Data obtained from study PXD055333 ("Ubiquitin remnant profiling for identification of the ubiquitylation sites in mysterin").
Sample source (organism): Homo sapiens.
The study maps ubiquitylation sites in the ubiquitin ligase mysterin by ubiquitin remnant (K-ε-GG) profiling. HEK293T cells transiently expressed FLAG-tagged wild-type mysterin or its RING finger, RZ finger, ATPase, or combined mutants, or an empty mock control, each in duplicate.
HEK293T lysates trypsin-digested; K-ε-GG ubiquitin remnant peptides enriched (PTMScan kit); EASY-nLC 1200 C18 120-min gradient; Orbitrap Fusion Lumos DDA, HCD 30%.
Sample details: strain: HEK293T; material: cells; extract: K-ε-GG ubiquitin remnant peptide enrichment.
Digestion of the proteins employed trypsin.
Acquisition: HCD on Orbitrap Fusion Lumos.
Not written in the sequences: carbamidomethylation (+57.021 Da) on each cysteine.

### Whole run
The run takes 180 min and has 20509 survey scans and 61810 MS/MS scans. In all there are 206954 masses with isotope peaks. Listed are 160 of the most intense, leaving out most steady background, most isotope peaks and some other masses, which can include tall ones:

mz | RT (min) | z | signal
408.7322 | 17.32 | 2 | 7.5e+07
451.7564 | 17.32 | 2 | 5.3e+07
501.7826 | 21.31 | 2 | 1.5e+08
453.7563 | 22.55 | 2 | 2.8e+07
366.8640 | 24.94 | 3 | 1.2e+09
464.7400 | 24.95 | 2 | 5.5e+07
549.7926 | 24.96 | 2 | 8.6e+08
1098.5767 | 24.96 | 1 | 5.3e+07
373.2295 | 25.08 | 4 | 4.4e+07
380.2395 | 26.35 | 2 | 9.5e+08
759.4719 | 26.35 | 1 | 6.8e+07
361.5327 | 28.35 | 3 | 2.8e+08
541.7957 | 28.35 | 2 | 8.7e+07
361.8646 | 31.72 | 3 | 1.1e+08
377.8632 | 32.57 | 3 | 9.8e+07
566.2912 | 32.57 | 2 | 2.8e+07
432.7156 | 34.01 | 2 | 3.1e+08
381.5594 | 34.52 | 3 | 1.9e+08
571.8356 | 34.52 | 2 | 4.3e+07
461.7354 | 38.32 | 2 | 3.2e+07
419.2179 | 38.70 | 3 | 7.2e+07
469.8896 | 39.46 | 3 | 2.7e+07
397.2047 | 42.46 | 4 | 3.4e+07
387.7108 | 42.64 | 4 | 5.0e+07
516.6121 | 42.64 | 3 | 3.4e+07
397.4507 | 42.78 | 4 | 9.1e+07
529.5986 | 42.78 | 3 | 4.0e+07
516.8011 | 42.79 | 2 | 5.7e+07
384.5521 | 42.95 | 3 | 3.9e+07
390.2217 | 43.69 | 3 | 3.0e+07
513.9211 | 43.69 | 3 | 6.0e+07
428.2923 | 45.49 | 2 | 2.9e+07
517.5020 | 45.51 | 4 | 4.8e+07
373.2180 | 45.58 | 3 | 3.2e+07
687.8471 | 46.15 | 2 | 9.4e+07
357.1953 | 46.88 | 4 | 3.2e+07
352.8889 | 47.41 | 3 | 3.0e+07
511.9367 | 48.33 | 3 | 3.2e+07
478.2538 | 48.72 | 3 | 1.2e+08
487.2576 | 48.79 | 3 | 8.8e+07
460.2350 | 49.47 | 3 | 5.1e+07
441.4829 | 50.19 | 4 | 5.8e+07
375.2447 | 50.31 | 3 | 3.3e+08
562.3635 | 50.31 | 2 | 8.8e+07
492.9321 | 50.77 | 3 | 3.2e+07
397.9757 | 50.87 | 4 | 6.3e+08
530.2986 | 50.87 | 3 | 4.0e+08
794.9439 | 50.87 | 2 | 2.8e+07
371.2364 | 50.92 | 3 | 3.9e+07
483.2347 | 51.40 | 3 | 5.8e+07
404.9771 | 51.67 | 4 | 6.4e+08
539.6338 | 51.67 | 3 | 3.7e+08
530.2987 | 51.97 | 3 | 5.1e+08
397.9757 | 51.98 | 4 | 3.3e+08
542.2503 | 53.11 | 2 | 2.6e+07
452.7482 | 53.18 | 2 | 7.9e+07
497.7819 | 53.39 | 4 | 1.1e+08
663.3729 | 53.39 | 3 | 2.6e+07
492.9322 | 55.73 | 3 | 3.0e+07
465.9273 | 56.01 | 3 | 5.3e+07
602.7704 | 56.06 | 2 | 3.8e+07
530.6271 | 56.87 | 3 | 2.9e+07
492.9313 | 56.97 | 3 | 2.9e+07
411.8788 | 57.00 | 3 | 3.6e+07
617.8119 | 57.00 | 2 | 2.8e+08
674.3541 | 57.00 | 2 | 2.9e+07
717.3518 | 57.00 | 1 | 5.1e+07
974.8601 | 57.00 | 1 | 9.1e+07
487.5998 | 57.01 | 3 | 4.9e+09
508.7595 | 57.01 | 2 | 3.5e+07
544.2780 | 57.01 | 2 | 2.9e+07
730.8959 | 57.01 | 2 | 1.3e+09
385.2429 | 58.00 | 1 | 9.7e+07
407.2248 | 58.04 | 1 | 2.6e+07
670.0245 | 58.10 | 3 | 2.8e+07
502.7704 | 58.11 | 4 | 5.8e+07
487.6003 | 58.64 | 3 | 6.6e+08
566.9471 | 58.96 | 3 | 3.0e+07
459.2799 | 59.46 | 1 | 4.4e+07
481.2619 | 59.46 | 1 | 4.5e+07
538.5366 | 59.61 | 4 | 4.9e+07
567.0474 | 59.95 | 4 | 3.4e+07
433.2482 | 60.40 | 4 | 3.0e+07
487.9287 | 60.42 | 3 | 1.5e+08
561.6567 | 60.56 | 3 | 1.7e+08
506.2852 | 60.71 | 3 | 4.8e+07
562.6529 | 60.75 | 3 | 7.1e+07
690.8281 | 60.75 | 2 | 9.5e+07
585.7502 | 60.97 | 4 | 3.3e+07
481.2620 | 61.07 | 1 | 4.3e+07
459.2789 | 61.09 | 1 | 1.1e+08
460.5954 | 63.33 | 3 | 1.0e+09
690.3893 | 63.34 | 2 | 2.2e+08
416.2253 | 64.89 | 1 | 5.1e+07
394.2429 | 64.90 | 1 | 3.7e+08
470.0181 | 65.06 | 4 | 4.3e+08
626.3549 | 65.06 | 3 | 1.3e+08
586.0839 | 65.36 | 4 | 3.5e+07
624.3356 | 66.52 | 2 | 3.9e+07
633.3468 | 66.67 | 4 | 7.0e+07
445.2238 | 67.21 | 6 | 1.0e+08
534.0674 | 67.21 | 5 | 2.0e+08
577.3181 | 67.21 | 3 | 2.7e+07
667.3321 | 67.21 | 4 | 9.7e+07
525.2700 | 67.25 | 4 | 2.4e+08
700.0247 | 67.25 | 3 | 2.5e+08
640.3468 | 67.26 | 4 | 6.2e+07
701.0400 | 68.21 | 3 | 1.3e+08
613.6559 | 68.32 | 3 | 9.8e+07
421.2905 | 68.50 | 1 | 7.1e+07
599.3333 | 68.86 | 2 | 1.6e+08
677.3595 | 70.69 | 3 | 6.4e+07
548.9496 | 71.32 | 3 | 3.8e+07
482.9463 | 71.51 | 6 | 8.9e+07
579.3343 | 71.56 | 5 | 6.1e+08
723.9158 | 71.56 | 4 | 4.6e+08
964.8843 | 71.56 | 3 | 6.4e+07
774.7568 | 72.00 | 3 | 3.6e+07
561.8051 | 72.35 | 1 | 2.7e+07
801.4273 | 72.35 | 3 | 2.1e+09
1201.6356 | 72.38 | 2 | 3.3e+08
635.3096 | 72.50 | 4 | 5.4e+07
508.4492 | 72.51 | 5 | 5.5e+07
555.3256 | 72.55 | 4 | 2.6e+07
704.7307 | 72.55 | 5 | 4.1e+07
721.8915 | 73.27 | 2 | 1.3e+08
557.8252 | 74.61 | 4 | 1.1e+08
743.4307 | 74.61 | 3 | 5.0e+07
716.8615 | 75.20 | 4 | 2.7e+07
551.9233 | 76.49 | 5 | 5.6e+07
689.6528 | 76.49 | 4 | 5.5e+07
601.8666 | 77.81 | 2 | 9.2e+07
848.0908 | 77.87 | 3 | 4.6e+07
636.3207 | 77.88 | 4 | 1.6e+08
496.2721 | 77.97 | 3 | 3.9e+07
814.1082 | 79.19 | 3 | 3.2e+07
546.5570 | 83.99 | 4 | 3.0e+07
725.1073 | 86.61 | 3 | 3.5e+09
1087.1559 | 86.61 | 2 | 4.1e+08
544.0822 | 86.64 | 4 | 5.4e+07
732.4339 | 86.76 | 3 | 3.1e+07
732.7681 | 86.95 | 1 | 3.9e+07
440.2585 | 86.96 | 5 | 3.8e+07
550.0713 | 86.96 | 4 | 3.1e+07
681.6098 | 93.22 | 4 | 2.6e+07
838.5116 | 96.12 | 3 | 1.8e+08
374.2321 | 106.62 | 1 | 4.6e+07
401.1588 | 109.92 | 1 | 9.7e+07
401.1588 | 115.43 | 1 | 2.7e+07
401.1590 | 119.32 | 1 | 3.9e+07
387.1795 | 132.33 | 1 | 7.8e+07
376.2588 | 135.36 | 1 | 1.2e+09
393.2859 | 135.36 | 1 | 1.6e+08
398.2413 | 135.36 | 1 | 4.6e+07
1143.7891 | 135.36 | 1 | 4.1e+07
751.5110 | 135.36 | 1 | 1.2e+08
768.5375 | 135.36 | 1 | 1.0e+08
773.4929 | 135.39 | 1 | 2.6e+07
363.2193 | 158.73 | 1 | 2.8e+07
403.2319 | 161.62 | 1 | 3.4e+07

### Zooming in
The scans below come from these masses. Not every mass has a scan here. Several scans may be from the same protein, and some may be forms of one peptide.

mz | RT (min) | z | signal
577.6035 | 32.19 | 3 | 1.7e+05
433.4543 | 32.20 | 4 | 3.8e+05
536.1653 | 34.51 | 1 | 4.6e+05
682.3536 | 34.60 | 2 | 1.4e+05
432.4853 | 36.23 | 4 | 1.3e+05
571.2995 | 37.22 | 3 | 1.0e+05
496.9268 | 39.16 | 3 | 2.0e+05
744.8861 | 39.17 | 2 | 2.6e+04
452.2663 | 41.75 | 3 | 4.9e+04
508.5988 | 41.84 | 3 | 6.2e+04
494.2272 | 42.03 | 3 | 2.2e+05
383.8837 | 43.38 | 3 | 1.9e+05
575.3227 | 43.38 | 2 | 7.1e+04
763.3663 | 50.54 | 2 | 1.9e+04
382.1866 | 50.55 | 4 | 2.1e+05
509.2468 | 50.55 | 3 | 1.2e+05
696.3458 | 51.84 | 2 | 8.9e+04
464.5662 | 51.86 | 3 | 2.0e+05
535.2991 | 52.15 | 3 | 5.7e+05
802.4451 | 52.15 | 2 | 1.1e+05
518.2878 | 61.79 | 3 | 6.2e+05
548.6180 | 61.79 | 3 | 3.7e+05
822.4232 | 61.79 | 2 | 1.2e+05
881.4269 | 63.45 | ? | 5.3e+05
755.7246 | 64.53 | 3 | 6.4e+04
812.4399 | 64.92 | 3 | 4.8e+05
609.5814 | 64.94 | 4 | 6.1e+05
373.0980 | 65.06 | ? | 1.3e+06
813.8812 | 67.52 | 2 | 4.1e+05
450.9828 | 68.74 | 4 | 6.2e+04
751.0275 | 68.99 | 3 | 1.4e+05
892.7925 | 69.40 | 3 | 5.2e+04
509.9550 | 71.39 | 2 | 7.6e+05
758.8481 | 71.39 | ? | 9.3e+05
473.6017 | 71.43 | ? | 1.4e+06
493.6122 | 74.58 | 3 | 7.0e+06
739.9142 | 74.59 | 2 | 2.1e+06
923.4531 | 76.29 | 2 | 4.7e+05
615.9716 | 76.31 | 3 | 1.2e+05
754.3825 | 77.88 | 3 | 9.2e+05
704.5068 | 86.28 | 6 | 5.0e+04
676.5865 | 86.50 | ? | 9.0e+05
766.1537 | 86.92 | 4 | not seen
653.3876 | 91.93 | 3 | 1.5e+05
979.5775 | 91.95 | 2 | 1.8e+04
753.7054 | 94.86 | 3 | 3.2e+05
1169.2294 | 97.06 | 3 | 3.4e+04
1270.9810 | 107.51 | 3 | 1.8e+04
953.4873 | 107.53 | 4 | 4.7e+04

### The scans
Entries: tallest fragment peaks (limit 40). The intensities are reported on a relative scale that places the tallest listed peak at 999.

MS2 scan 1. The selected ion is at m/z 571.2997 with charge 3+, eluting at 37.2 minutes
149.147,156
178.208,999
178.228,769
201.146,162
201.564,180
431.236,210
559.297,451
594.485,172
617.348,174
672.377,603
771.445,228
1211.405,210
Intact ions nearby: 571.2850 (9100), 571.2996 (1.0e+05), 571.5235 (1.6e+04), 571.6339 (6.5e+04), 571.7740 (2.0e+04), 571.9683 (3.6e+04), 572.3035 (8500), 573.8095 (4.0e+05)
Fragment annotation: 672.377 y_5; 559.297 y_4; 431.236 y_3
Candidate peptides:
* LNQEQNAK(+114.04)LQQQR (confidence 0.90)
From: Apoptosis-stimulating of p53 protein 2 (TP53BP2, Q13625)

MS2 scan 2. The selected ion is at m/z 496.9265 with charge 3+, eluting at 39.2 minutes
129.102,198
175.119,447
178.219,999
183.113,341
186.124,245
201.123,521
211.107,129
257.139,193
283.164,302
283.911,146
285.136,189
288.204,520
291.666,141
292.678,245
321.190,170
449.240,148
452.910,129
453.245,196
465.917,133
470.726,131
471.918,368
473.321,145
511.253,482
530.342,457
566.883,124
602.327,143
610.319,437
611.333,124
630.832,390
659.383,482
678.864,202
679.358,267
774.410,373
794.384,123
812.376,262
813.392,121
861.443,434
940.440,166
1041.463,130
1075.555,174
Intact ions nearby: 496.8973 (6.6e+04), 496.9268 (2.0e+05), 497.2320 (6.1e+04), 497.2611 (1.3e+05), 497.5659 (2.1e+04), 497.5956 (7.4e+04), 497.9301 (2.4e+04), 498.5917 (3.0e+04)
Fragment annotation: 201.123 a_2; 288.204 y_2; 511.253 b_5-H2O; 659.383 y_4; 530.342 y_3; 175.119 y_1; 610.319 b_6-H2O; 861.443 y_6; 630.832 y_10^2+; 774.410 y_5; 812.376 b_8-H2O; 186.124 int(GK); 321.190 y_4-H2O^2+; 602.327 y_9^2+; 211.107 b_2-H2O
Candidate peptides:
* EVGKDVSDEK(+114.04)LR (confidence 0.99)
From: Citrate synthase, mitochondrial (CS, O75390)

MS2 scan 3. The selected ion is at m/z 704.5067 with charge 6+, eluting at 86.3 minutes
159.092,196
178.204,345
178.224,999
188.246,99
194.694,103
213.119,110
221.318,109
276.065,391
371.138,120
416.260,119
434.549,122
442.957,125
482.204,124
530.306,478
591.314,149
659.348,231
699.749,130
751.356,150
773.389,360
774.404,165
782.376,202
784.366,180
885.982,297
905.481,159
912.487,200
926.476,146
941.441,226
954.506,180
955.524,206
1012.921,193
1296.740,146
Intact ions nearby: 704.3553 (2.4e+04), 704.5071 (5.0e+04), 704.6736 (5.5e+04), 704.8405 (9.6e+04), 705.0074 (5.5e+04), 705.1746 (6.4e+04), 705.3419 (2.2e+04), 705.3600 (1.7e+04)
Fragment annotation: 530.306 y_4; 276.065 b_2; 773.389 y_6; 659.348 y_5; 159.092 W immonium; 1012.921 b_17^2+; 926.476 y_8-NH3; 416.260 y_3
Candidate peptides:
* DCWSTCTLSHDIHTPVNMQVLK(+114.04)SHGLFGLNENQLR (confidence 0.60)
From: Zinc finger CCCH-type antiviral protein 1-like (ZC3HAV1L, Q96H79), if the peptide is right

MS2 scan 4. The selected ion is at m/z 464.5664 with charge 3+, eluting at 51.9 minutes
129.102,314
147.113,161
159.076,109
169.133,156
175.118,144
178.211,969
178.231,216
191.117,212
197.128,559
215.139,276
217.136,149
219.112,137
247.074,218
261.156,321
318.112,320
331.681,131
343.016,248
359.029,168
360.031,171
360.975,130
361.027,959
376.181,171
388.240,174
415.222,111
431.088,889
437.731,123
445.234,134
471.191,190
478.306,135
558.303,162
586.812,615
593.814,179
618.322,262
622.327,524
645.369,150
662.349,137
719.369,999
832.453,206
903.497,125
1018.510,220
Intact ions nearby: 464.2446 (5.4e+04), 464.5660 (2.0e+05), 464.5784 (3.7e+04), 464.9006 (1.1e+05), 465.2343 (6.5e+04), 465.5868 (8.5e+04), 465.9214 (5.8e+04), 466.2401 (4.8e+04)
Fragment annotation: 719.369 y_5; 261.156 y_2; 318.112 int(MDA); 129.102 y_1-H2O; 215.139 a_2; 618.322 y_4; 1018.510 y_8; 832.453 y_6; 471.191 b_4-H2O; 376.181 y_3; 147.113 y_1; 903.497 y_7
Candidate peptides:
* ELMDAITK(+114.04)DNK (confidence 0.99)
From: Ubiquitin carboxyl-terminal hydrolase 38 (USP38, Q8NB14)

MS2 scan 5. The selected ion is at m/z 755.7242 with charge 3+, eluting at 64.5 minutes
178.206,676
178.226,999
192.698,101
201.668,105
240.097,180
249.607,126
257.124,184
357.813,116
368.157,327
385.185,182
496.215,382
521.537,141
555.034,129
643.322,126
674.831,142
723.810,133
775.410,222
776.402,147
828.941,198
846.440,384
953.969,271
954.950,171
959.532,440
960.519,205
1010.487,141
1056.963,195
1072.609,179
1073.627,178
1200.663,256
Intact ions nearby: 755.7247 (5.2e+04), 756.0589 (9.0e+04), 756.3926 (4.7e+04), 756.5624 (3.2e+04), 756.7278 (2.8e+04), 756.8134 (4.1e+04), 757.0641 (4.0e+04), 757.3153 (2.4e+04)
Fragment annotation: 959.532 y_7; 846.440 y_6; 496.215 b_4; 368.157 b_3; 1200.663 y_9; 775.410 y_5; 828.941 y_13^2+; 385.185 int(QQQ); 240.097 b_2; 1072.609 y_8
Candidate peptides:
* (-17.03)-QQQQIEAQQQLLATK(+114.04)EQR (confidence 0.99)
From: Apoptosis-stimulating of p53 protein 2 (TP53BP2, Q13625)

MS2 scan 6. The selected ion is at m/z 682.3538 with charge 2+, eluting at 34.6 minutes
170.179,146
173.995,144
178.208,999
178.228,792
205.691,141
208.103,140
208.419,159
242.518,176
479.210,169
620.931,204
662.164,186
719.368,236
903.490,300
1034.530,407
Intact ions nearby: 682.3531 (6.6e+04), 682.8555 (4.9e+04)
Fragment annotation: 1034.530 y_9; 903.490 y_8; 719.368 y_6
Candidate peptides:
* SK(+114.04)MAIQTQQSK (confidence 0.90)
From: Mitochondrial import receptor subunit TOM40 homolog (TOMM40, O96008)

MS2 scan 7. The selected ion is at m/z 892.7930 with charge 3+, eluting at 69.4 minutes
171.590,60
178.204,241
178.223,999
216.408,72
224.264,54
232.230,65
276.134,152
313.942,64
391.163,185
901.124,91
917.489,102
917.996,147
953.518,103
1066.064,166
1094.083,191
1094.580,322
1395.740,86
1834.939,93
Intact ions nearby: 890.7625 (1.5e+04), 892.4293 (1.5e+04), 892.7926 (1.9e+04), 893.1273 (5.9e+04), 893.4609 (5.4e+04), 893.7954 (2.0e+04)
Fragment annotation: 1094.580 y_20^2+ M+1; 1094.083 y_20^2+; 391.163 b_3; 276.134 b_2; 917.996 y_16^2+ M+1; 917.489 y_16^2+
Candidate peptides:
* FQDVGPQAPVGSVYQK(+114.04)TNAVSEIK (confidence 0.50)
* FQDVGPQAPVGSVYQKTNAVSEIK(+114.04) (confidence 0.10)
Localization is not certain.
From: Drebrin-like protein (DBNL, Q9UJU6), if the peptide is right

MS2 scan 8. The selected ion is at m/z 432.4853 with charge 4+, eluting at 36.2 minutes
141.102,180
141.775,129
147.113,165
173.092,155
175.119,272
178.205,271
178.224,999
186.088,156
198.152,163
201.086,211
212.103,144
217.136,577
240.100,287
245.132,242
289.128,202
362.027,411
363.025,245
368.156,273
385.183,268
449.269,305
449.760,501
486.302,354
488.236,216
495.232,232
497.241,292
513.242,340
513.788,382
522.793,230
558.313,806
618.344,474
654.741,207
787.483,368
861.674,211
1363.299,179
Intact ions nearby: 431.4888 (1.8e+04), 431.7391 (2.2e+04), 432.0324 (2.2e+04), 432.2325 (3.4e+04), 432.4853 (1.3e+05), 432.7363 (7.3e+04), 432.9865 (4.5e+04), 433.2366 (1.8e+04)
Fragment annotation: 558.313 y_8^2+; 449.760 y_6-NH3^2+; 513.788 y_7-H2O^2+; 787.483 y_5; 513.242 b_4; 449.269 y_6-H2O^2+; 240.100 b_2-NH3; 368.156 b_3-NH3; 175.119 y_1; 385.183 b_3; 495.232 b_4-H2O; 522.793 y_7^2+; 201.086 int(AE); 173.092 int(AE-CO)
Candidate peptides:
* QQQQVAEQEK(+114.04)LKR (confidence 0.55)
* QQQQVAEQEKLK(+114.04)R (confidence 0.40)
Localization is not certain.
From: Apoptosis-stimulating of p53 protein 2 (TP53BP2, Q13625)

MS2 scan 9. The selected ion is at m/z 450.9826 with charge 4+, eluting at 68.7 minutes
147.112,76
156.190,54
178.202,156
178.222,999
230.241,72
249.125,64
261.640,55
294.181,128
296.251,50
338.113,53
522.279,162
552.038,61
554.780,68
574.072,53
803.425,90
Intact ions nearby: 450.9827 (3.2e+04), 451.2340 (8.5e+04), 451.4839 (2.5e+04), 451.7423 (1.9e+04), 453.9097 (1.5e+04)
Fragment annotation: 522.279 y_4; 294.181 y_2; 147.112 y_1; 249.125 a_2; 261.640 y_4^2+
Candidate peptides:
* EFALK(+114.04)HLPNDPMFK (confidence 0.60)
From: Citrate synthase, mitochondrial (CS, O75390), if the peptide is right

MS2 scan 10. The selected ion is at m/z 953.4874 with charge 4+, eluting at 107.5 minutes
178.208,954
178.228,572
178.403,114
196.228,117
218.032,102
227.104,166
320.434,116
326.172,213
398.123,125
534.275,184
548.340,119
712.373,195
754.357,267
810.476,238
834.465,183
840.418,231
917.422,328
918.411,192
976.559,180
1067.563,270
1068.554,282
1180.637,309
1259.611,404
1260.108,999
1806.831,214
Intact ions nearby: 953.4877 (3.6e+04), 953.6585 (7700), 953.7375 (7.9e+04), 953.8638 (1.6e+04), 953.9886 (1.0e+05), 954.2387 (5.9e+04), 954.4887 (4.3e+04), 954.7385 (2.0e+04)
Fragment annotation: 1260.108 y_20^2+ M+1; 1259.611 y_20^2+; 917.422 y_7; 1180.637 b_10; 1067.563 b_9; 754.357 y_6; 810.476 b_7; 1806.831 y_14; 326.172 int(PEV); 712.373 int(PEVCLL); 534.275 y_4
Candidate peptides:
* ILLLQNDPCLLPEVCLLYNK(+114.04)GEALYGYCNLK (confidence 0.90)
From: Zinc finger CCCH-type antiviral protein 1-like (ZC3HAV1L, Q96H79)

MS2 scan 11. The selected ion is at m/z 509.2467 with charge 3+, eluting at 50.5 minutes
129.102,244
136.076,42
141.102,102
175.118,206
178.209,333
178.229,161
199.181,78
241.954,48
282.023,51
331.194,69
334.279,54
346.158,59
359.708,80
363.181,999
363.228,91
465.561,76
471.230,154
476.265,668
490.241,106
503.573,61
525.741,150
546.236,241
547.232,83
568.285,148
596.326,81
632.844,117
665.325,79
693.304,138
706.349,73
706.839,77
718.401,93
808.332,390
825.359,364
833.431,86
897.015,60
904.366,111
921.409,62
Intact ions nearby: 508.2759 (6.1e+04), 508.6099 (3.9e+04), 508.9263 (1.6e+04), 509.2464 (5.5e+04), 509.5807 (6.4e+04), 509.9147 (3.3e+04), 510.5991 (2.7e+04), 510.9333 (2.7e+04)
Fragment annotation: 363.181 y_3; 476.265 y_4; 808.332 b_6; 546.236 b_4; 175.118 y_1; 525.741 b_7^2+; 693.304 b_5; 718.401 y_5; 833.431 y_6; 359.708 y_5^2+; 503.573 p-NH3^3+; 346.158 y_3-NH3
Candidate peptides:
* MREEFDK(+114.04)IGMR (confidence 0.99)
From: Cleavage and polyadenylation specificity factor subunit 5 (NUDT21, O43809)

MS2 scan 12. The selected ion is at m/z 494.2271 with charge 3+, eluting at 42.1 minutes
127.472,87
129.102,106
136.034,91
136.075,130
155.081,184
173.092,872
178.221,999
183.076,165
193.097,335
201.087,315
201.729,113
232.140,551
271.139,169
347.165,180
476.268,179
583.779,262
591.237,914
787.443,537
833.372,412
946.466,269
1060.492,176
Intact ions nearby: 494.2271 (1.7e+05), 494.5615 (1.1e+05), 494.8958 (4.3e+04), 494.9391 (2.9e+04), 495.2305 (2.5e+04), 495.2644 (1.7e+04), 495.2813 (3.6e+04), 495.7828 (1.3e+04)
Fragment annotation: 591.237 y_5; 173.092 a_2; 232.140 y_2; 833.372 y_6; 201.087 b_2; 946.466 y_7; 347.165 y_3; 1060.492 y_8; 183.076 b_2-H2O; 136.075 Y immonium
Candidate peptides:
* AEGYNLK(+114.04)DEDGR (confidence 0.99)
From: Serine/threonine-protein phosphatase 2A 55 kDa regulatory subunit B delta isoform (PPP2R2D, Q66LE6)

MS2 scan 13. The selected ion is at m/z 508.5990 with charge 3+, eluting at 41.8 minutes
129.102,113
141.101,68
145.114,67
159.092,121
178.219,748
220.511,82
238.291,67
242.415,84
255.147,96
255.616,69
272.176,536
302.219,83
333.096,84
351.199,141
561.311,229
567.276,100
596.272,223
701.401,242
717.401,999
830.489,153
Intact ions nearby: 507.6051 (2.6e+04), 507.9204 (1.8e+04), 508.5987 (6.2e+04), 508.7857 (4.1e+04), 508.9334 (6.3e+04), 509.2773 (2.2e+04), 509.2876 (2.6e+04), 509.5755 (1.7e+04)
Fragment annotation: 701.401 y_5; 596.272 b_5; 351.199 y_5^2+; 129.102 y_1-H2O
Candidate peptides:
* HTLDELNPQK(+114.04)SK (confidence 0.50)
* HTLDELNPQKSK(+114.04) (confidence 0.10)
Localization is not certain.
From: Isoform 2 of 5'-AMP-activated protein kinase catalytic subunit alpha-1 (PRKAA1, Q13131-2) (or a close relative), if the peptide is right

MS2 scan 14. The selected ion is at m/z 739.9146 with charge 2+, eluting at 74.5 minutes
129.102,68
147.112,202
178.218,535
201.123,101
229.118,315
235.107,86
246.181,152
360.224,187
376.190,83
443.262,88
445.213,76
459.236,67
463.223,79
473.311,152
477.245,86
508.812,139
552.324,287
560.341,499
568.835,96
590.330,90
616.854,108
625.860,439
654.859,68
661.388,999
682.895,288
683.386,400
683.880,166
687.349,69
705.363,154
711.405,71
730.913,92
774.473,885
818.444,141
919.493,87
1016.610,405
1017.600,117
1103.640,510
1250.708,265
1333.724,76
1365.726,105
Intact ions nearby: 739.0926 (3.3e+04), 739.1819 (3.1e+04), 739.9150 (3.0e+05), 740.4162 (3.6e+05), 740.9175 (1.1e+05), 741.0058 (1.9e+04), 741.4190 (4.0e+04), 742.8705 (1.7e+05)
Fragment annotation: 661.388 y_6; 774.473 y_7; 1103.640 y_9; 560.341 y_5; 625.860 y_10^2+; 1016.610 y_8; 229.118 b_2; 552.324 y_9^2+; 1250.708 y_10; 147.112 y_1; 360.224 y_3; 705.363 b_5; 473.311 y_4; 246.181 y_2; 818.444 b_6; 508.812 y_8^2+; 616.854 y_10-H2O^2+; 1365.726 y_11; 201.123 a_2; 730.913 p-H2O^2+; 590.330 int(FSK(+114.04)L); 443.262 int(SK(+114.04)L); 919.493 b_7; 235.107 int(FS); 477.245 int(FSK(+114.04)); 376.190 b_3; 463.223 b_4; 445.213 b_4-H2O; 687.349 b_5-H2O; 129.102 y_1-H2O; 459.236 int(FSK(+114.04)-H2O)
Candidate peptides:
* IDFSK(+114.04)LTSLNVK (confidence 0.99)
From: Polypyrimidine tract-binding protein 1 (PTBP1, P26599) (or a close relative)

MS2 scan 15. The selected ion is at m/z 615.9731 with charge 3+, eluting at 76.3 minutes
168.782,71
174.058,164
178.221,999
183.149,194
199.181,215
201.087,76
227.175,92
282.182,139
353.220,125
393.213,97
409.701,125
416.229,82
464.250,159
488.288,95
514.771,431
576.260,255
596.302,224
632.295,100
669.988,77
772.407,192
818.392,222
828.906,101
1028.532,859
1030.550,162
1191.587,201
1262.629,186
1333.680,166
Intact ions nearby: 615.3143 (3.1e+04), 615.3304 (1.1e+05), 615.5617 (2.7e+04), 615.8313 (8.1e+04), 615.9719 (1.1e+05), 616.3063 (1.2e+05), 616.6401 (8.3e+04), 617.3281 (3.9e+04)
Fragment annotation: 1028.532 b_9; 514.771 y_8^2+; 576.260 y_5; 596.302 y_9^2+; 818.392 y_6; 1191.587 y_9; 772.407 y_13^2+; 1262.629 y_10; 1333.680 y_11; 174.058 b_1; 282.182 int(PLA); 353.220 int(PLAA); 409.701 y_6^2+; 416.229 y_4
Candidate peptides:
* (+42.01)-MEPLAAYPLK(+114.04)CSGPR (confidence 0.99)
From: Probable glutathione peroxidase 8 (GPX8, Q8TED1)

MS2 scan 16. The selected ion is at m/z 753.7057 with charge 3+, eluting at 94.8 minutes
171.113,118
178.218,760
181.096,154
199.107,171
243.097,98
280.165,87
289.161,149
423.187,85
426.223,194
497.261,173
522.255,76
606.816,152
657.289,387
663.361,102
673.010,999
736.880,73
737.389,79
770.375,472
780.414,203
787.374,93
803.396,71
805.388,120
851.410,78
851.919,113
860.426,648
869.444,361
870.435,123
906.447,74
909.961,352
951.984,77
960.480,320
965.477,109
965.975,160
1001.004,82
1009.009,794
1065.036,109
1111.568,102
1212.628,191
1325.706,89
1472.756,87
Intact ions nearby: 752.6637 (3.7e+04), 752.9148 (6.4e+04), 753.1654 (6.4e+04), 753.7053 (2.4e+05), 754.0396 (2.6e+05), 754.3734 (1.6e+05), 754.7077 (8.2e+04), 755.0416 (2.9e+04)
Fragment annotation: 673.010 y_17^3+; 1009.009 y_17^2+; 860.426 y_14^2+; 770.375 y_7; 657.289 y_6; 869.444 y_8; 909.961 y_15^2+; 960.480 y_16^2+; 780.414 y_13^2+; 426.223 y_4; 1212.628 y_10; 497.261 y_5; 199.107 int(PT); 181.096 int(PT-H2O); 606.816 y_10^2+; 289.161 y_3; 171.113 int(PT-CO); 851.919 y_14-NH3^2+; 1065.036 y_18-NH3^2+; 1111.568 y_9; 663.361 y_11^2+; 243.097 b_2; 1325.706 y_11; 1472.756 y_12; 423.187 b_4-H2O; 851.410 y_14-H2O^2+; 951.984 y_16-NH3^2+; 522.255 b_5-H2O; 736.880 y_12^2+
Candidate peptides:
* (+42.01)-AEPTVCSFLTK(+114.04)VLCAHGGR (confidence 0.99)
From: Zinc finger CCCH-type antiviral protein 1-like (ZC3HAV1L, Q96H79)

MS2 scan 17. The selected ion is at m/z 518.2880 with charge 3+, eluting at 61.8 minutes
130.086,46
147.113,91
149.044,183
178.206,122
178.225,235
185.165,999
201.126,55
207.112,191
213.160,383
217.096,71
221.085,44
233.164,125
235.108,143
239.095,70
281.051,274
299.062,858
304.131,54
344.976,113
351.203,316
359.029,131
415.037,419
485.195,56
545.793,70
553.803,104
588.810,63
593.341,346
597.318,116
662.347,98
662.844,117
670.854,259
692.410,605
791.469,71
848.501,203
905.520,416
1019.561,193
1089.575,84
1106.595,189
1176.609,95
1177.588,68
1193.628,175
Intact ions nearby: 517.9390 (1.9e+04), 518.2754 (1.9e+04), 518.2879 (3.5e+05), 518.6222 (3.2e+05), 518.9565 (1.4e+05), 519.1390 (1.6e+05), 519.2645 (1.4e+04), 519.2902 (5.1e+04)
Fragment annotation: 185.165 a_2; 692.410 y_5; 905.520 y_8; 213.160 b_2; 593.341 y_4; 351.203 y_3; 670.854 y_12^2+; 848.501 y_7; 1019.561 y_9; 207.112 int(FS-CO); 1106.595 y_10; 1193.628 y_11; 235.108 int(FS); 597.318 y_11^2+; 553.803 y_10^2+; 1176.609 y_11-NH3; 147.113 y_1; 1089.575 y_10-NH3; 217.096 int(FS-H2O); 588.810 y_11-NH3^2+; 130.086 y_1-NH3
Candidate peptides:
* VLFSSNGGVVK(+114.04)GFK (confidence 0.99)
From: Polypyrimidine tract-binding protein 1 (PTBP1, P26599)

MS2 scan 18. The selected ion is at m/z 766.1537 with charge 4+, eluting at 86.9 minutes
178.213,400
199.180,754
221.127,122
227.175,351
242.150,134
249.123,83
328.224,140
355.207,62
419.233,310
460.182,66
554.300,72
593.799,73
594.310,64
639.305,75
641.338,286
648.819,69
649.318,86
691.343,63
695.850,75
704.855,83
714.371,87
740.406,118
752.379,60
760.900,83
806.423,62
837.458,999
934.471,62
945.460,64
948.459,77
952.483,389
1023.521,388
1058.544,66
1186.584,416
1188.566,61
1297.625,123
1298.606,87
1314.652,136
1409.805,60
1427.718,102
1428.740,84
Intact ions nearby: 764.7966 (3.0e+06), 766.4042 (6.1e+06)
Fragment annotation: 837.458 y_8; 199.180 a_2; 1186.584 y_11; 952.483 y_9; 1023.521 y_10; 227.175 b_2; 419.233 y_8^2+; 641.338 y_6; 328.224 b_3; 1314.652 y_12; 242.150 int(LQ); 1297.625 y_12-NH3; 221.127 int(TF-CO); 740.406 y_7; 1427.718 y_13; 714.371 y_13^2+; 649.318 y_12-NH3^2+; 760.900 b_12^2+; 249.123 int(TF); 593.799 y_11^2+; 554.300 y_5; 648.819 y_12-H2O^2+; 934.471 y_9-H2O; 355.207 y_3; 806.423 y_15^2+; 752.379 b_12-NH3^2+
Candidate peptides:
* IITFTK(+114.04)NNQFQALLQYADPVSAQHAK at M+1 (confidence 0.98)
From: Polypyrimidine tract-binding protein 1 (PTBP1, P26599)

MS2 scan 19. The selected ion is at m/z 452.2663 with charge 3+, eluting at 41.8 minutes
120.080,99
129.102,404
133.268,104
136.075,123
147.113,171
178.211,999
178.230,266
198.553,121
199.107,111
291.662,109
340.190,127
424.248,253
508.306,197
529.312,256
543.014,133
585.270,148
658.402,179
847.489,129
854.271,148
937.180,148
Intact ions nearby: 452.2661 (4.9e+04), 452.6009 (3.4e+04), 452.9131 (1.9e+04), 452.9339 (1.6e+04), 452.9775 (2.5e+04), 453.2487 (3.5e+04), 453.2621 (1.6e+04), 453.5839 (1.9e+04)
Fragment annotation: 129.102 y_1-H2O; 424.248 b_6^2+; 508.306 b_3; 147.113 y_1; 847.489 b_6; 120.080 F immonium
Candidate peptides:
* K(+114.04)KHPELITFK (confidence 0.70)
* KK(+114.04)HPELITFK (confidence 0.15)
Localization is not certain.
From: TBC1 domain family member 23 (TBC1D23, Q9NUY8)

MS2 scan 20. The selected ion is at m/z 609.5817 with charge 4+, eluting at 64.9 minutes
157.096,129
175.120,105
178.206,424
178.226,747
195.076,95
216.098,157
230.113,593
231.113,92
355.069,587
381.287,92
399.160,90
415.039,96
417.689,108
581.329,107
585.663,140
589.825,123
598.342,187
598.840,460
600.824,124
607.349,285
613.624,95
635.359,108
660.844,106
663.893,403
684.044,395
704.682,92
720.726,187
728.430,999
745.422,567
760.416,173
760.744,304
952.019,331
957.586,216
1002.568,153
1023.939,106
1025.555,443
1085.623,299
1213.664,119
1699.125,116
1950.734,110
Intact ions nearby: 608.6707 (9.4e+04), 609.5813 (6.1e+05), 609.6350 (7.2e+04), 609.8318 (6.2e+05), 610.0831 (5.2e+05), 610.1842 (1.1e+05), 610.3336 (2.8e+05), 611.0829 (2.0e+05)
Fragment annotation: 728.430 y_6; 230.113 int(TQ); 745.422 y_12^2+; 598.840 y_10-NH3^2+; 1025.555 y_16^2+; 663.893 y_11^2+; 684.044 y_16^3+; 952.019 y_15^2+; 760.744 y_18^3+ M+1; 1085.623 y_9; 607.349 y_10^2+; 957.586 y_8; 598.342 y_10-H2O^2+; 760.416 y_18^3+; 157.096 b_2; 175.120 y_1
Candidate peptides:
* GVTQFGNK(+114.04)YIQQTKPLTLER (confidence 0.99)
From: Cleavage and polyadenylation specificity factor subunit 5 (NUDT21, O43809)

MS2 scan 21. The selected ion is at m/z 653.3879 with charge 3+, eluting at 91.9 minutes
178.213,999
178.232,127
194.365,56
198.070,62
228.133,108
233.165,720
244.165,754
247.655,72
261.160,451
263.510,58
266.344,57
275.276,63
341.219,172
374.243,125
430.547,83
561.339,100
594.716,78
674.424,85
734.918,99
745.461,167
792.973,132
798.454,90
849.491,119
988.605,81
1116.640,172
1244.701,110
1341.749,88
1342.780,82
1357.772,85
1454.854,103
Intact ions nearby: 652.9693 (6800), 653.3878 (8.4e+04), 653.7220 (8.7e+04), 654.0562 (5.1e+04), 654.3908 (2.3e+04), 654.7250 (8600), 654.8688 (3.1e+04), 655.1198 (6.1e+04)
Fragment annotation: 244.165 y_2; 233.165 a_2; 261.160 b_2; 1116.640 y_9; 341.219 int(LVQ); 745.461 y_7; 374.243 b_3; 849.491 y_14^2+; 1244.701 y_10; 228.133 int(VQ); 561.339 y_5; 734.918 y_12-NH3^2+; 1357.772 y_11; 674.424 y_6
Candidate peptides:
* LFLVQLQEK(+114.04)ALFAVPK (confidence 0.99)
From: Cleavage and polyadenylation specificity factor subunit 5 (NUDT21, O43809)

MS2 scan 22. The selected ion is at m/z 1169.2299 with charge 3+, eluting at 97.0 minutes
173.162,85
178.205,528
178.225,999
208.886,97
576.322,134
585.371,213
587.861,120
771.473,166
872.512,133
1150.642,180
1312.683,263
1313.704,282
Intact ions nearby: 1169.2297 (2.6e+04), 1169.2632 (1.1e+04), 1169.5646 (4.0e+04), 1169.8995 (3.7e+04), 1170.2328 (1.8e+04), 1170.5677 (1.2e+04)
Fragment annotation: 1312.683 y_11; 585.371 y_5; 771.473 y_7; 872.512 y_8
Candidate peptides:
* GK(+114.04)NQAFIEMNTEEAANTMVNYYTSVTPVLR (confidence 0.60)
From: Polypyrimidine tract-binding protein 1 (PTBP1, P26599), if the peptide is right

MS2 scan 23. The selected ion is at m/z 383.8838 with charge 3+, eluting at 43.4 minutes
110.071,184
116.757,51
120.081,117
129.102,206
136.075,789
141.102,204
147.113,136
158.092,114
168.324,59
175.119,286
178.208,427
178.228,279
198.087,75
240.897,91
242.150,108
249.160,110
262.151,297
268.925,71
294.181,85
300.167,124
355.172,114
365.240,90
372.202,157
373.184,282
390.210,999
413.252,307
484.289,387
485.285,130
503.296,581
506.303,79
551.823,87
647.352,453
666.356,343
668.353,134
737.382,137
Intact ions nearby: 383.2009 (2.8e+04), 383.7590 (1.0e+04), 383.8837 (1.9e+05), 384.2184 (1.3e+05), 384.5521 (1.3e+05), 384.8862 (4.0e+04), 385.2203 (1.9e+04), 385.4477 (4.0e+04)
Fragment annotation: 390.210 y_3; 136.075 Y immonium; 503.296 y_4; 647.352 b_5; 484.289 b_4; 666.356 y_5; 413.252 b_3; 262.151 y_2; 175.119 y_1; 373.184 y_3-NH3; 372.202 y_3-H2O; 485.285 y_4-H2O; 300.167 b_2; 158.092 y_1-NH3; 242.150 int(IQ)
Candidate peptides:
* K(+114.04)GLAYIQSR (confidence 0.99)
From: TBC1 domain family member 23 (TBC1D23, Q9NUY8)

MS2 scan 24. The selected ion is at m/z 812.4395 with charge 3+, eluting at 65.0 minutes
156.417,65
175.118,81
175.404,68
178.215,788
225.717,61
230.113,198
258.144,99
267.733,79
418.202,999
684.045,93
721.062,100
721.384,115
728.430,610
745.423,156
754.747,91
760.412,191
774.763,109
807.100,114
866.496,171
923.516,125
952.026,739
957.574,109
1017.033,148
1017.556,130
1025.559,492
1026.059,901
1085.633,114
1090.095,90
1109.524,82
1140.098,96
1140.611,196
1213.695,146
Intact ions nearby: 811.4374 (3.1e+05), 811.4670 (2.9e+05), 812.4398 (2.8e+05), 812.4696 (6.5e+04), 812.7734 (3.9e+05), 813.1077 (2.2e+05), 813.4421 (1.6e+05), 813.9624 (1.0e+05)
Same neutral mass as scan 20, at another charge and at about the same time. Recurring here: scan 20's y_1, y_6, y_8, y_9, y_12^2+, y_15^2+, y_16^2+ and y_18^3+.
Fragment annotation: 1026.059 y_16^2+ M+1; 952.026 y_15^2+; 728.430 y_6; 1025.559 y_16^2+; 230.113 int(TQ); 760.412 y_18^3+; 866.496 y_13^2+; 745.423 y_12^2+; 1017.033 y_16-NH3^2+; 1213.695 y_10; 923.516 y_14^2+; 1085.633 y_9; 957.574 y_8; 258.144 b_3; 1140.098 y_18^2+; 1109.524 b_9; 175.118 y_1
Candidate peptides:
* GVTQFGNK(+114.04)YIQQTKPLTLER (confidence 0.99)
From: Cleavage and polyadenylation specificity factor subunit 5 (NUDT21, O43809)

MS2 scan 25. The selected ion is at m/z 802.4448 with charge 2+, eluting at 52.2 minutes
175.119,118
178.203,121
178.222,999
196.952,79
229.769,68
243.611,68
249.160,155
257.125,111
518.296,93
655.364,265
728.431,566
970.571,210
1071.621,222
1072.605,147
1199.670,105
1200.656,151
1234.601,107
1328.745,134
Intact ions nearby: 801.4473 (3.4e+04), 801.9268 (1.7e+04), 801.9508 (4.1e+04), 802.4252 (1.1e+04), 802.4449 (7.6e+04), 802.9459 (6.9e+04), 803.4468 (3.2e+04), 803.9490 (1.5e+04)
Fragment annotation: 728.431 y_6; 655.364 y_10-H2O^2+; 1071.621 y_8; 970.571 y_7; 249.160 a_2; 175.119 y_1; 257.125 int(QQ); 1199.670 y_9; 518.296 y_4
Candidate peptides:
* YIQQTK(+114.04)PLTLER (confidence 0.99)
From: Cleavage and polyadenylation specificity factor subunit 5 (NUDT21, O43809)

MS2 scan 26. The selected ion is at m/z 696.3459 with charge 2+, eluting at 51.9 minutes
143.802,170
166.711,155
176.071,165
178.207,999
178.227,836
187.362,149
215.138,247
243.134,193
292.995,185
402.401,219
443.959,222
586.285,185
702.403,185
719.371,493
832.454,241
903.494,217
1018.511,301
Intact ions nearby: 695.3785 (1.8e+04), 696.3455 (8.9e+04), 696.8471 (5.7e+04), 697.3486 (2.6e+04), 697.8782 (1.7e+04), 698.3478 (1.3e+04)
Same neutral mass as scan 4, at another charge and at about the same time. The peaks in common include that scan's y_5, y_6, y_7 and y_8.
Fragment annotation: 719.371 y_5; 1018.511 y_8; 215.138 a_2; 832.454 y_6; 903.494 y_7; 243.134 b_2
Candidate peptides:
* ELMDAITK(+114.04)DNK (confidence 0.75)
* ELMDAITKDNK(+114.04) (confidence 0.20)
Localization is not certain.
From: Ubiquitin carboxyl-terminal hydrolase 38 (USP38, Q8NB14)

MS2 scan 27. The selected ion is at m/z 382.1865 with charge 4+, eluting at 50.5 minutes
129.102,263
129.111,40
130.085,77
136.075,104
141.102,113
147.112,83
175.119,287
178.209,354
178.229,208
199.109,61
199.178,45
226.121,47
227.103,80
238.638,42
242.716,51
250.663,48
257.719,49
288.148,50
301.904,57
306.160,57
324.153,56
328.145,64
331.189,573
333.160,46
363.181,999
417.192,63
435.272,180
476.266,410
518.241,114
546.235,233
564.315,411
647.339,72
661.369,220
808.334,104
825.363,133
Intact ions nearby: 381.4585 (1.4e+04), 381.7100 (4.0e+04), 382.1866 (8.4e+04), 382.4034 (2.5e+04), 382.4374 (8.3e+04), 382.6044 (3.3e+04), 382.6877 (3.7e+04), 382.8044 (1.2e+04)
The same neutral mass as scan 11, at another charge and at about the same time. Shared peaks include scan 11's b_4, b_6, y_1, y_3 and y_4.
Fragment annotation: 363.181 y_3; 476.266 y_4; 175.119 y_1; 546.235 b_4; 518.241 a_4; 808.334 b_6; 417.192 b_3; 306.160 y_2; 288.148 b_2; 238.638 y_4^2+
Candidate peptides:
* MREEFDK(+114.04)IGMR (confidence 0.99)
From: Cleavage and polyadenylation specificity factor subunit 5 (NUDT21, O43809)

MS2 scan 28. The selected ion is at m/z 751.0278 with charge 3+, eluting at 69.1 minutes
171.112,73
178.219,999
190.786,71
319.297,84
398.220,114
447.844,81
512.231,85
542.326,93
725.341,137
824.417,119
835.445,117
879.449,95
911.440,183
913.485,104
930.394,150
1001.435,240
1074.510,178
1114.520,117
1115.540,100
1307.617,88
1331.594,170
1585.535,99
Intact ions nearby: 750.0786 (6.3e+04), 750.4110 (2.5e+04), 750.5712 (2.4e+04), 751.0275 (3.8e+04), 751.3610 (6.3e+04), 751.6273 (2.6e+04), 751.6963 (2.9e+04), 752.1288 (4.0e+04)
Fragment annotation: 911.440 y_8; 1074.510 y_9; 725.341 y_6; 824.417 y_7; 512.231 y_4; 171.112 b_2
Candidate peptides:
* LGPNDQYK(+114.04)FYSVNVDYSK (confidence 0.90)
From: Cytochrome c oxidase subunit NDUFA4 (NDUFA4, O00483)

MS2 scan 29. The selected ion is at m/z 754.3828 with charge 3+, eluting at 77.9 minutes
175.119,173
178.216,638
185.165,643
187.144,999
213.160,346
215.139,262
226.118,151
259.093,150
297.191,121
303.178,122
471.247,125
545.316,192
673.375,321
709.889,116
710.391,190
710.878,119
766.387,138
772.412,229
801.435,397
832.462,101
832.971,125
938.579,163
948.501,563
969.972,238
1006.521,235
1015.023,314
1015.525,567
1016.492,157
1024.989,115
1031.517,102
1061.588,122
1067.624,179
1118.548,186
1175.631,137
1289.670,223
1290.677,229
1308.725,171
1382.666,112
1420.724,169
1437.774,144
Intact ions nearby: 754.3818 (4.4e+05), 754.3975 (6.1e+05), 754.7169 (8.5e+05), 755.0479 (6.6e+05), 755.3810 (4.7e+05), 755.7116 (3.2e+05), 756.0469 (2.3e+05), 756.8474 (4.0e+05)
Fragment annotation: 185.165 a_2; 948.501 y_6; 801.435 y_5; 213.160 b_2; 673.375 y_4; 1290.677 y_9 M+1; 1289.670 y_9; 545.316 y_3; 175.119 y_1; 1420.724 y_10; 1016.492 y_15-NH3^2+; 259.093 int(EE); 1175.631 y_8; 471.247 b_4; 303.178 y_2; 1061.588 y_7; 1024.989 y_15^2+
Candidate peptides:
* LVEEIEQMNNLFQQK(+114.04)QR (confidence 0.99)
From: Apoptosis-stimulating of p53 protein 2 (TP53BP2, Q13625)
Likely also present: GPAVGIDLGTTYSCVGVFQHGK, charge 3, m/z 755.05; its peaks: 226.118 b_3; 772.412 y_7; 1031.517 y_9; 1118.548 y_10

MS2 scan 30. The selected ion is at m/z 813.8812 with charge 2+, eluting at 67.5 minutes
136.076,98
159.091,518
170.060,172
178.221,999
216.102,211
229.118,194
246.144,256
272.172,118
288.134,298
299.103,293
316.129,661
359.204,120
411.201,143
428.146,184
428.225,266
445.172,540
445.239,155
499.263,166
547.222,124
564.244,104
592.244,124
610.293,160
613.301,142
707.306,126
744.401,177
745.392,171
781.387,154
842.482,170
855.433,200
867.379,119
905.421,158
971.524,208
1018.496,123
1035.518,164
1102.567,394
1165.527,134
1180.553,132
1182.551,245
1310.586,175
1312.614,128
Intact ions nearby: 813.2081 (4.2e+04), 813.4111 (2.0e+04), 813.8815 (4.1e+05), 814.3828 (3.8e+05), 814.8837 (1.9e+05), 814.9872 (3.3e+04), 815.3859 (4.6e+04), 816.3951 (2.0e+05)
Fragment annotation: 316.129 b_2; 445.172 b_3; 159.091 W immonium; 288.134 a_2; 428.225 y_7-NH3^2+; 246.144 y_2; 855.433 y_7-NH3; 229.118 y_2-NH3; 744.401 y_6; 1310.586 b_9; 499.263 int(GK(+114.04)QA); 1035.518 y_8; 445.239 y_4; 592.244 b_4; 1018.496 y_8-NH3; 564.244 a_4; 136.076 Y immonium
Candidate peptides:
* WEEFYQGK(+114.04)QANL (confidence 0.99)
From: Bromodomain adjacent to zinc finger domain protein 2A (BAZ2A, Q9UIF9)

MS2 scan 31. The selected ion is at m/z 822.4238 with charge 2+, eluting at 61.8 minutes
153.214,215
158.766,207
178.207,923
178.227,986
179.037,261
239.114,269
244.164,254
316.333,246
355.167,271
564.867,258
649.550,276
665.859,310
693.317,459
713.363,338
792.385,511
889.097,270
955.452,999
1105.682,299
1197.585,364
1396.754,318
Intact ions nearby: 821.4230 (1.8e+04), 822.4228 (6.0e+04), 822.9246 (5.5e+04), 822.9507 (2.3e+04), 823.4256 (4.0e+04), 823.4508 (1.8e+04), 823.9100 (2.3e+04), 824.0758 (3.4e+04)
Fragment annotation: 955.452 y_9; 792.385 y_8; 693.317 y_7; 1197.585 y_10; 713.363 y_12-H2O^2+
Candidate peptides:
* ISVFK(+114.04)YVSGSSAER (confidence 0.90)
From: Rhomboid domain-containing protein 2 (RHBDD2, Q6NTF9)

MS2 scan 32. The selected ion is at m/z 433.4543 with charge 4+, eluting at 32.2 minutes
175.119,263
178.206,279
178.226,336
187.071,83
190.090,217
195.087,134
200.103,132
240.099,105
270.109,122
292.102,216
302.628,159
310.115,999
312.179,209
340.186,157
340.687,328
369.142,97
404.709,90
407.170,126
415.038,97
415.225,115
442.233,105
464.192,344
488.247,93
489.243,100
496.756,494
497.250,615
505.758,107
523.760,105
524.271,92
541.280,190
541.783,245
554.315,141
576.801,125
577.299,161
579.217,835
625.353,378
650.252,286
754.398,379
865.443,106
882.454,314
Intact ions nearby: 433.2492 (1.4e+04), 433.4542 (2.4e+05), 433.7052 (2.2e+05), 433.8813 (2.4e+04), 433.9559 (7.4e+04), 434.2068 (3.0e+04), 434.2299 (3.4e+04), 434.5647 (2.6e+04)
Fragment annotation: 310.115 b_3; 579.217 b_6; 497.250 y_7-NH3^2+; 496.756 y_7-H2O^2+; 754.398 y_5; 625.353 y_4; 464.192 b_5; 882.454 y_6; 650.252 b_7; 175.119 y_1; 541.783 y_8^2+ M+1; 292.102 b_3-H2O; 312.179 y_2; 541.280 y_8^2+; 577.299 y_9^2+ M+1; 554.315 y_3; 195.087 b_2; 200.103 int(AQ); 407.170 b_4; 576.801 y_9^2+; 270.109 int(GDP); 505.758 y_7^2+; 865.443 y_6-NH3; 187.071 int(DA)
Candidate peptides:
* HGDPGDAAQQEAK(+114.04)HR (confidence 0.99)
From: Programmed cell death protein 5 (PDCD5, O14737)

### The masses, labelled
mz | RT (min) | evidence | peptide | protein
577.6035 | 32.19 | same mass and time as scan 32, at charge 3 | HGDPGDAAQQEAK(+114.04)HR | PDCD5
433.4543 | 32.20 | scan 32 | HGDPGDAAQQEAK(+114.04)HR | PDCD5
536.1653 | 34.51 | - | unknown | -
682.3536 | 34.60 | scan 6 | SK(+114.04)MAIQTQQSK | TOMM40
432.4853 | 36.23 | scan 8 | QQQQVAEQEK(+114.04)LKR (site uncertain) | TP53BP2
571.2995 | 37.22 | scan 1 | LNQEQNAK(+114.04)LQQQR | TP53BP2
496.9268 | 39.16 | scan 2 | EVGKDVSDEK(+114.04)LR | CS
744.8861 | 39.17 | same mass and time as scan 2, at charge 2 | EVGKDVSDEK(+114.04)LR | CS
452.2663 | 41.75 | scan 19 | K(+114.04)KHPELITFK (site uncertain) | TBC1D23
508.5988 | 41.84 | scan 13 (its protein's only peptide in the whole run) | HTLDELNPQK(+114.04)SK (only a guess) | PRKAA1 (or a close relative), if the peptide is right (rests on one peptide)
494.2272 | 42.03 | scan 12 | AEGYNLK(+114.04)DEDGR | PPP2R2D
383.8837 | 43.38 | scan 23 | K(+114.04)GLAYIQSR | TBC1D23
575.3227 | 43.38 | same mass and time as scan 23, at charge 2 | K(+114.04)GLAYIQSR | TBC1D23
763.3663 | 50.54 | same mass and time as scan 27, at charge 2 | MREEFDK(+114.04)IGMR | NUDT21
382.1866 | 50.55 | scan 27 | MREEFDK(+114.04)IGMR | NUDT21
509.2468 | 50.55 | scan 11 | MREEFDK(+114.04)IGMR | NUDT21
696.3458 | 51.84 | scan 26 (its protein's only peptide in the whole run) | ELMDAITK(+114.04)DNK (site uncertain) | USP38 (rests on one peptide)
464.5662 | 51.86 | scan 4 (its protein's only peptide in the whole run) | ELMDAITK(+114.04)DNK | USP38 (rests on one peptide)
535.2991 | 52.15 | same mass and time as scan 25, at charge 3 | YIQQTK(+114.04)PLTLER | NUDT21
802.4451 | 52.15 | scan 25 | YIQQTK(+114.04)PLTLER | NUDT21
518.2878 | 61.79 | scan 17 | VLFSSNGGVVK(+114.04)GFK | PTBP1
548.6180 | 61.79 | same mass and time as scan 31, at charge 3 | ISVFK(+114.04)YVSGSSAER | RHBDD2
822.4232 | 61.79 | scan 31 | ISVFK(+114.04)YVSGSSAER | RHBDD2
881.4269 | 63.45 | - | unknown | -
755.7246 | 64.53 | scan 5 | (-17.03)-QQQQIEAQQQLLATK(+114.04)EQR | TP53BP2
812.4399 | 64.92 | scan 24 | GVTQFGNK(+114.04)YIQQTKPLTLER | NUDT21
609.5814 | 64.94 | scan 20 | GVTQFGNK(+114.04)YIQQTKPLTLER | NUDT21
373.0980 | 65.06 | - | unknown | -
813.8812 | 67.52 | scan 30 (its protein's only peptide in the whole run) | WEEFYQGK(+114.04)QANL | BAZ2A (rests on one peptide)
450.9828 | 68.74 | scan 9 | EFALK(+114.04)HLPNDPMFK (uncertain) | CS, if the peptide is right
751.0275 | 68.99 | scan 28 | LGPNDQYK(+114.04)FYSVNVDYSK | NDUFA4
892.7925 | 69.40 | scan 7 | FQDVGPQAPVGSVYQK(+114.04)TNAVSEIK (only a guess) | DBNL, if the peptide is right
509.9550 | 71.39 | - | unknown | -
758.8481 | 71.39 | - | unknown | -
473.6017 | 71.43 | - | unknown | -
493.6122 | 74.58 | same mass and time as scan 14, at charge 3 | IDFSK(+114.04)LTSLNVK | PTBP1 (or a close relative)
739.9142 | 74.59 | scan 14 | IDFSK(+114.04)LTSLNVK | PTBP1 (or a close relative)
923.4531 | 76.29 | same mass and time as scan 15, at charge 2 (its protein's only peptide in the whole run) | (+42.01)-MEPLAAYPLK(+114.04)CSGPR | GPX8 (rests on one peptide)
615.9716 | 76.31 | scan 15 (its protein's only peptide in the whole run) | (+42.01)-MEPLAAYPLK(+114.04)CSGPR | GPX8 (rests on one peptide)
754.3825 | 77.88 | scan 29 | LVEEIEQMNNLFQQK(+114.04)QR | TP53BP2
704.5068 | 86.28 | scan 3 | DCWSTCTLSHDIHTPVNMQVLK(+114.04)SHGLFGLNENQLR (uncertain) | ZC3HAV1L, if the peptide is right
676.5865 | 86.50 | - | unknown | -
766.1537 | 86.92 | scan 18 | IITFTK(+114.04)NNQFQALLQYADPVSAQHAK at M+1 | PTBP1
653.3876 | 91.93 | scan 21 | LFLVQLQEK(+114.04)ALFAVPK | NUDT21
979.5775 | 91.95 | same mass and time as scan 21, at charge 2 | LFLVQLQEK(+114.04)ALFAVPK | NUDT21
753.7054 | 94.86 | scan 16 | (+42.01)-AEPTVCSFLTK(+114.04)VLCAHGGR | ZC3HAV1L
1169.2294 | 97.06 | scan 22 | GK(+114.04)NQAFIEMNTEEAANTMVNYYTSVTPVLR (uncertain) | PTBP1, if the peptide is right
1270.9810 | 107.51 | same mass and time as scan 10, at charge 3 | ILLLQNDPCLLPEVCLLYNK(+114.04)GEALYGYCNLK | ZC3HAV1L
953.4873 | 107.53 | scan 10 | ILLLQNDPCLLPEVCLLYNK(+114.04)GEALYGYCNLK | ZC3HAV1L

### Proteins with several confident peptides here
- Scans 1, 5, 8 and 29: 4 peptides of Apoptosis-stimulating of p53 protein 2 (TP53BP2, Q13625). These scans cover residues 138-155, 166-178, 210-226 and 276-288 of its 1128 residues.
- Scans 10 and 16: 2 peptides of Zinc finger CCCH-type antiviral protein 1-like (ZC3HAV1L, Q96H79). These scans cover residues 2-20 and 155-185 of its 300 residues. Scan 3 may belong here too.
- Scans 11, 20, 21, 24, 25 and 27: 4 peptides of Cleavage and polyadenylation specificity factor subunit 5 (NUDT21, O43809). These scans cover residues 16-35, 67-77 and 174-189 of its 227 residues.
- Scans 14, 17 and 18: 3 peptides of Polypyrimidine tract-binding protein 1 (PTBP1, P26599). These scans cover residues 213-238, 255-266 and 498-511 of its 557 residues. 1 of the peptides could also come from a close relative. Scan 22 may belong here too.
- Scans 19 and 23: 2 peptides of TBC1 domain family member 23 (TBC1D23, Q9NUY8). These scans cover residues 627-635 and 648-657 of its 699 residues.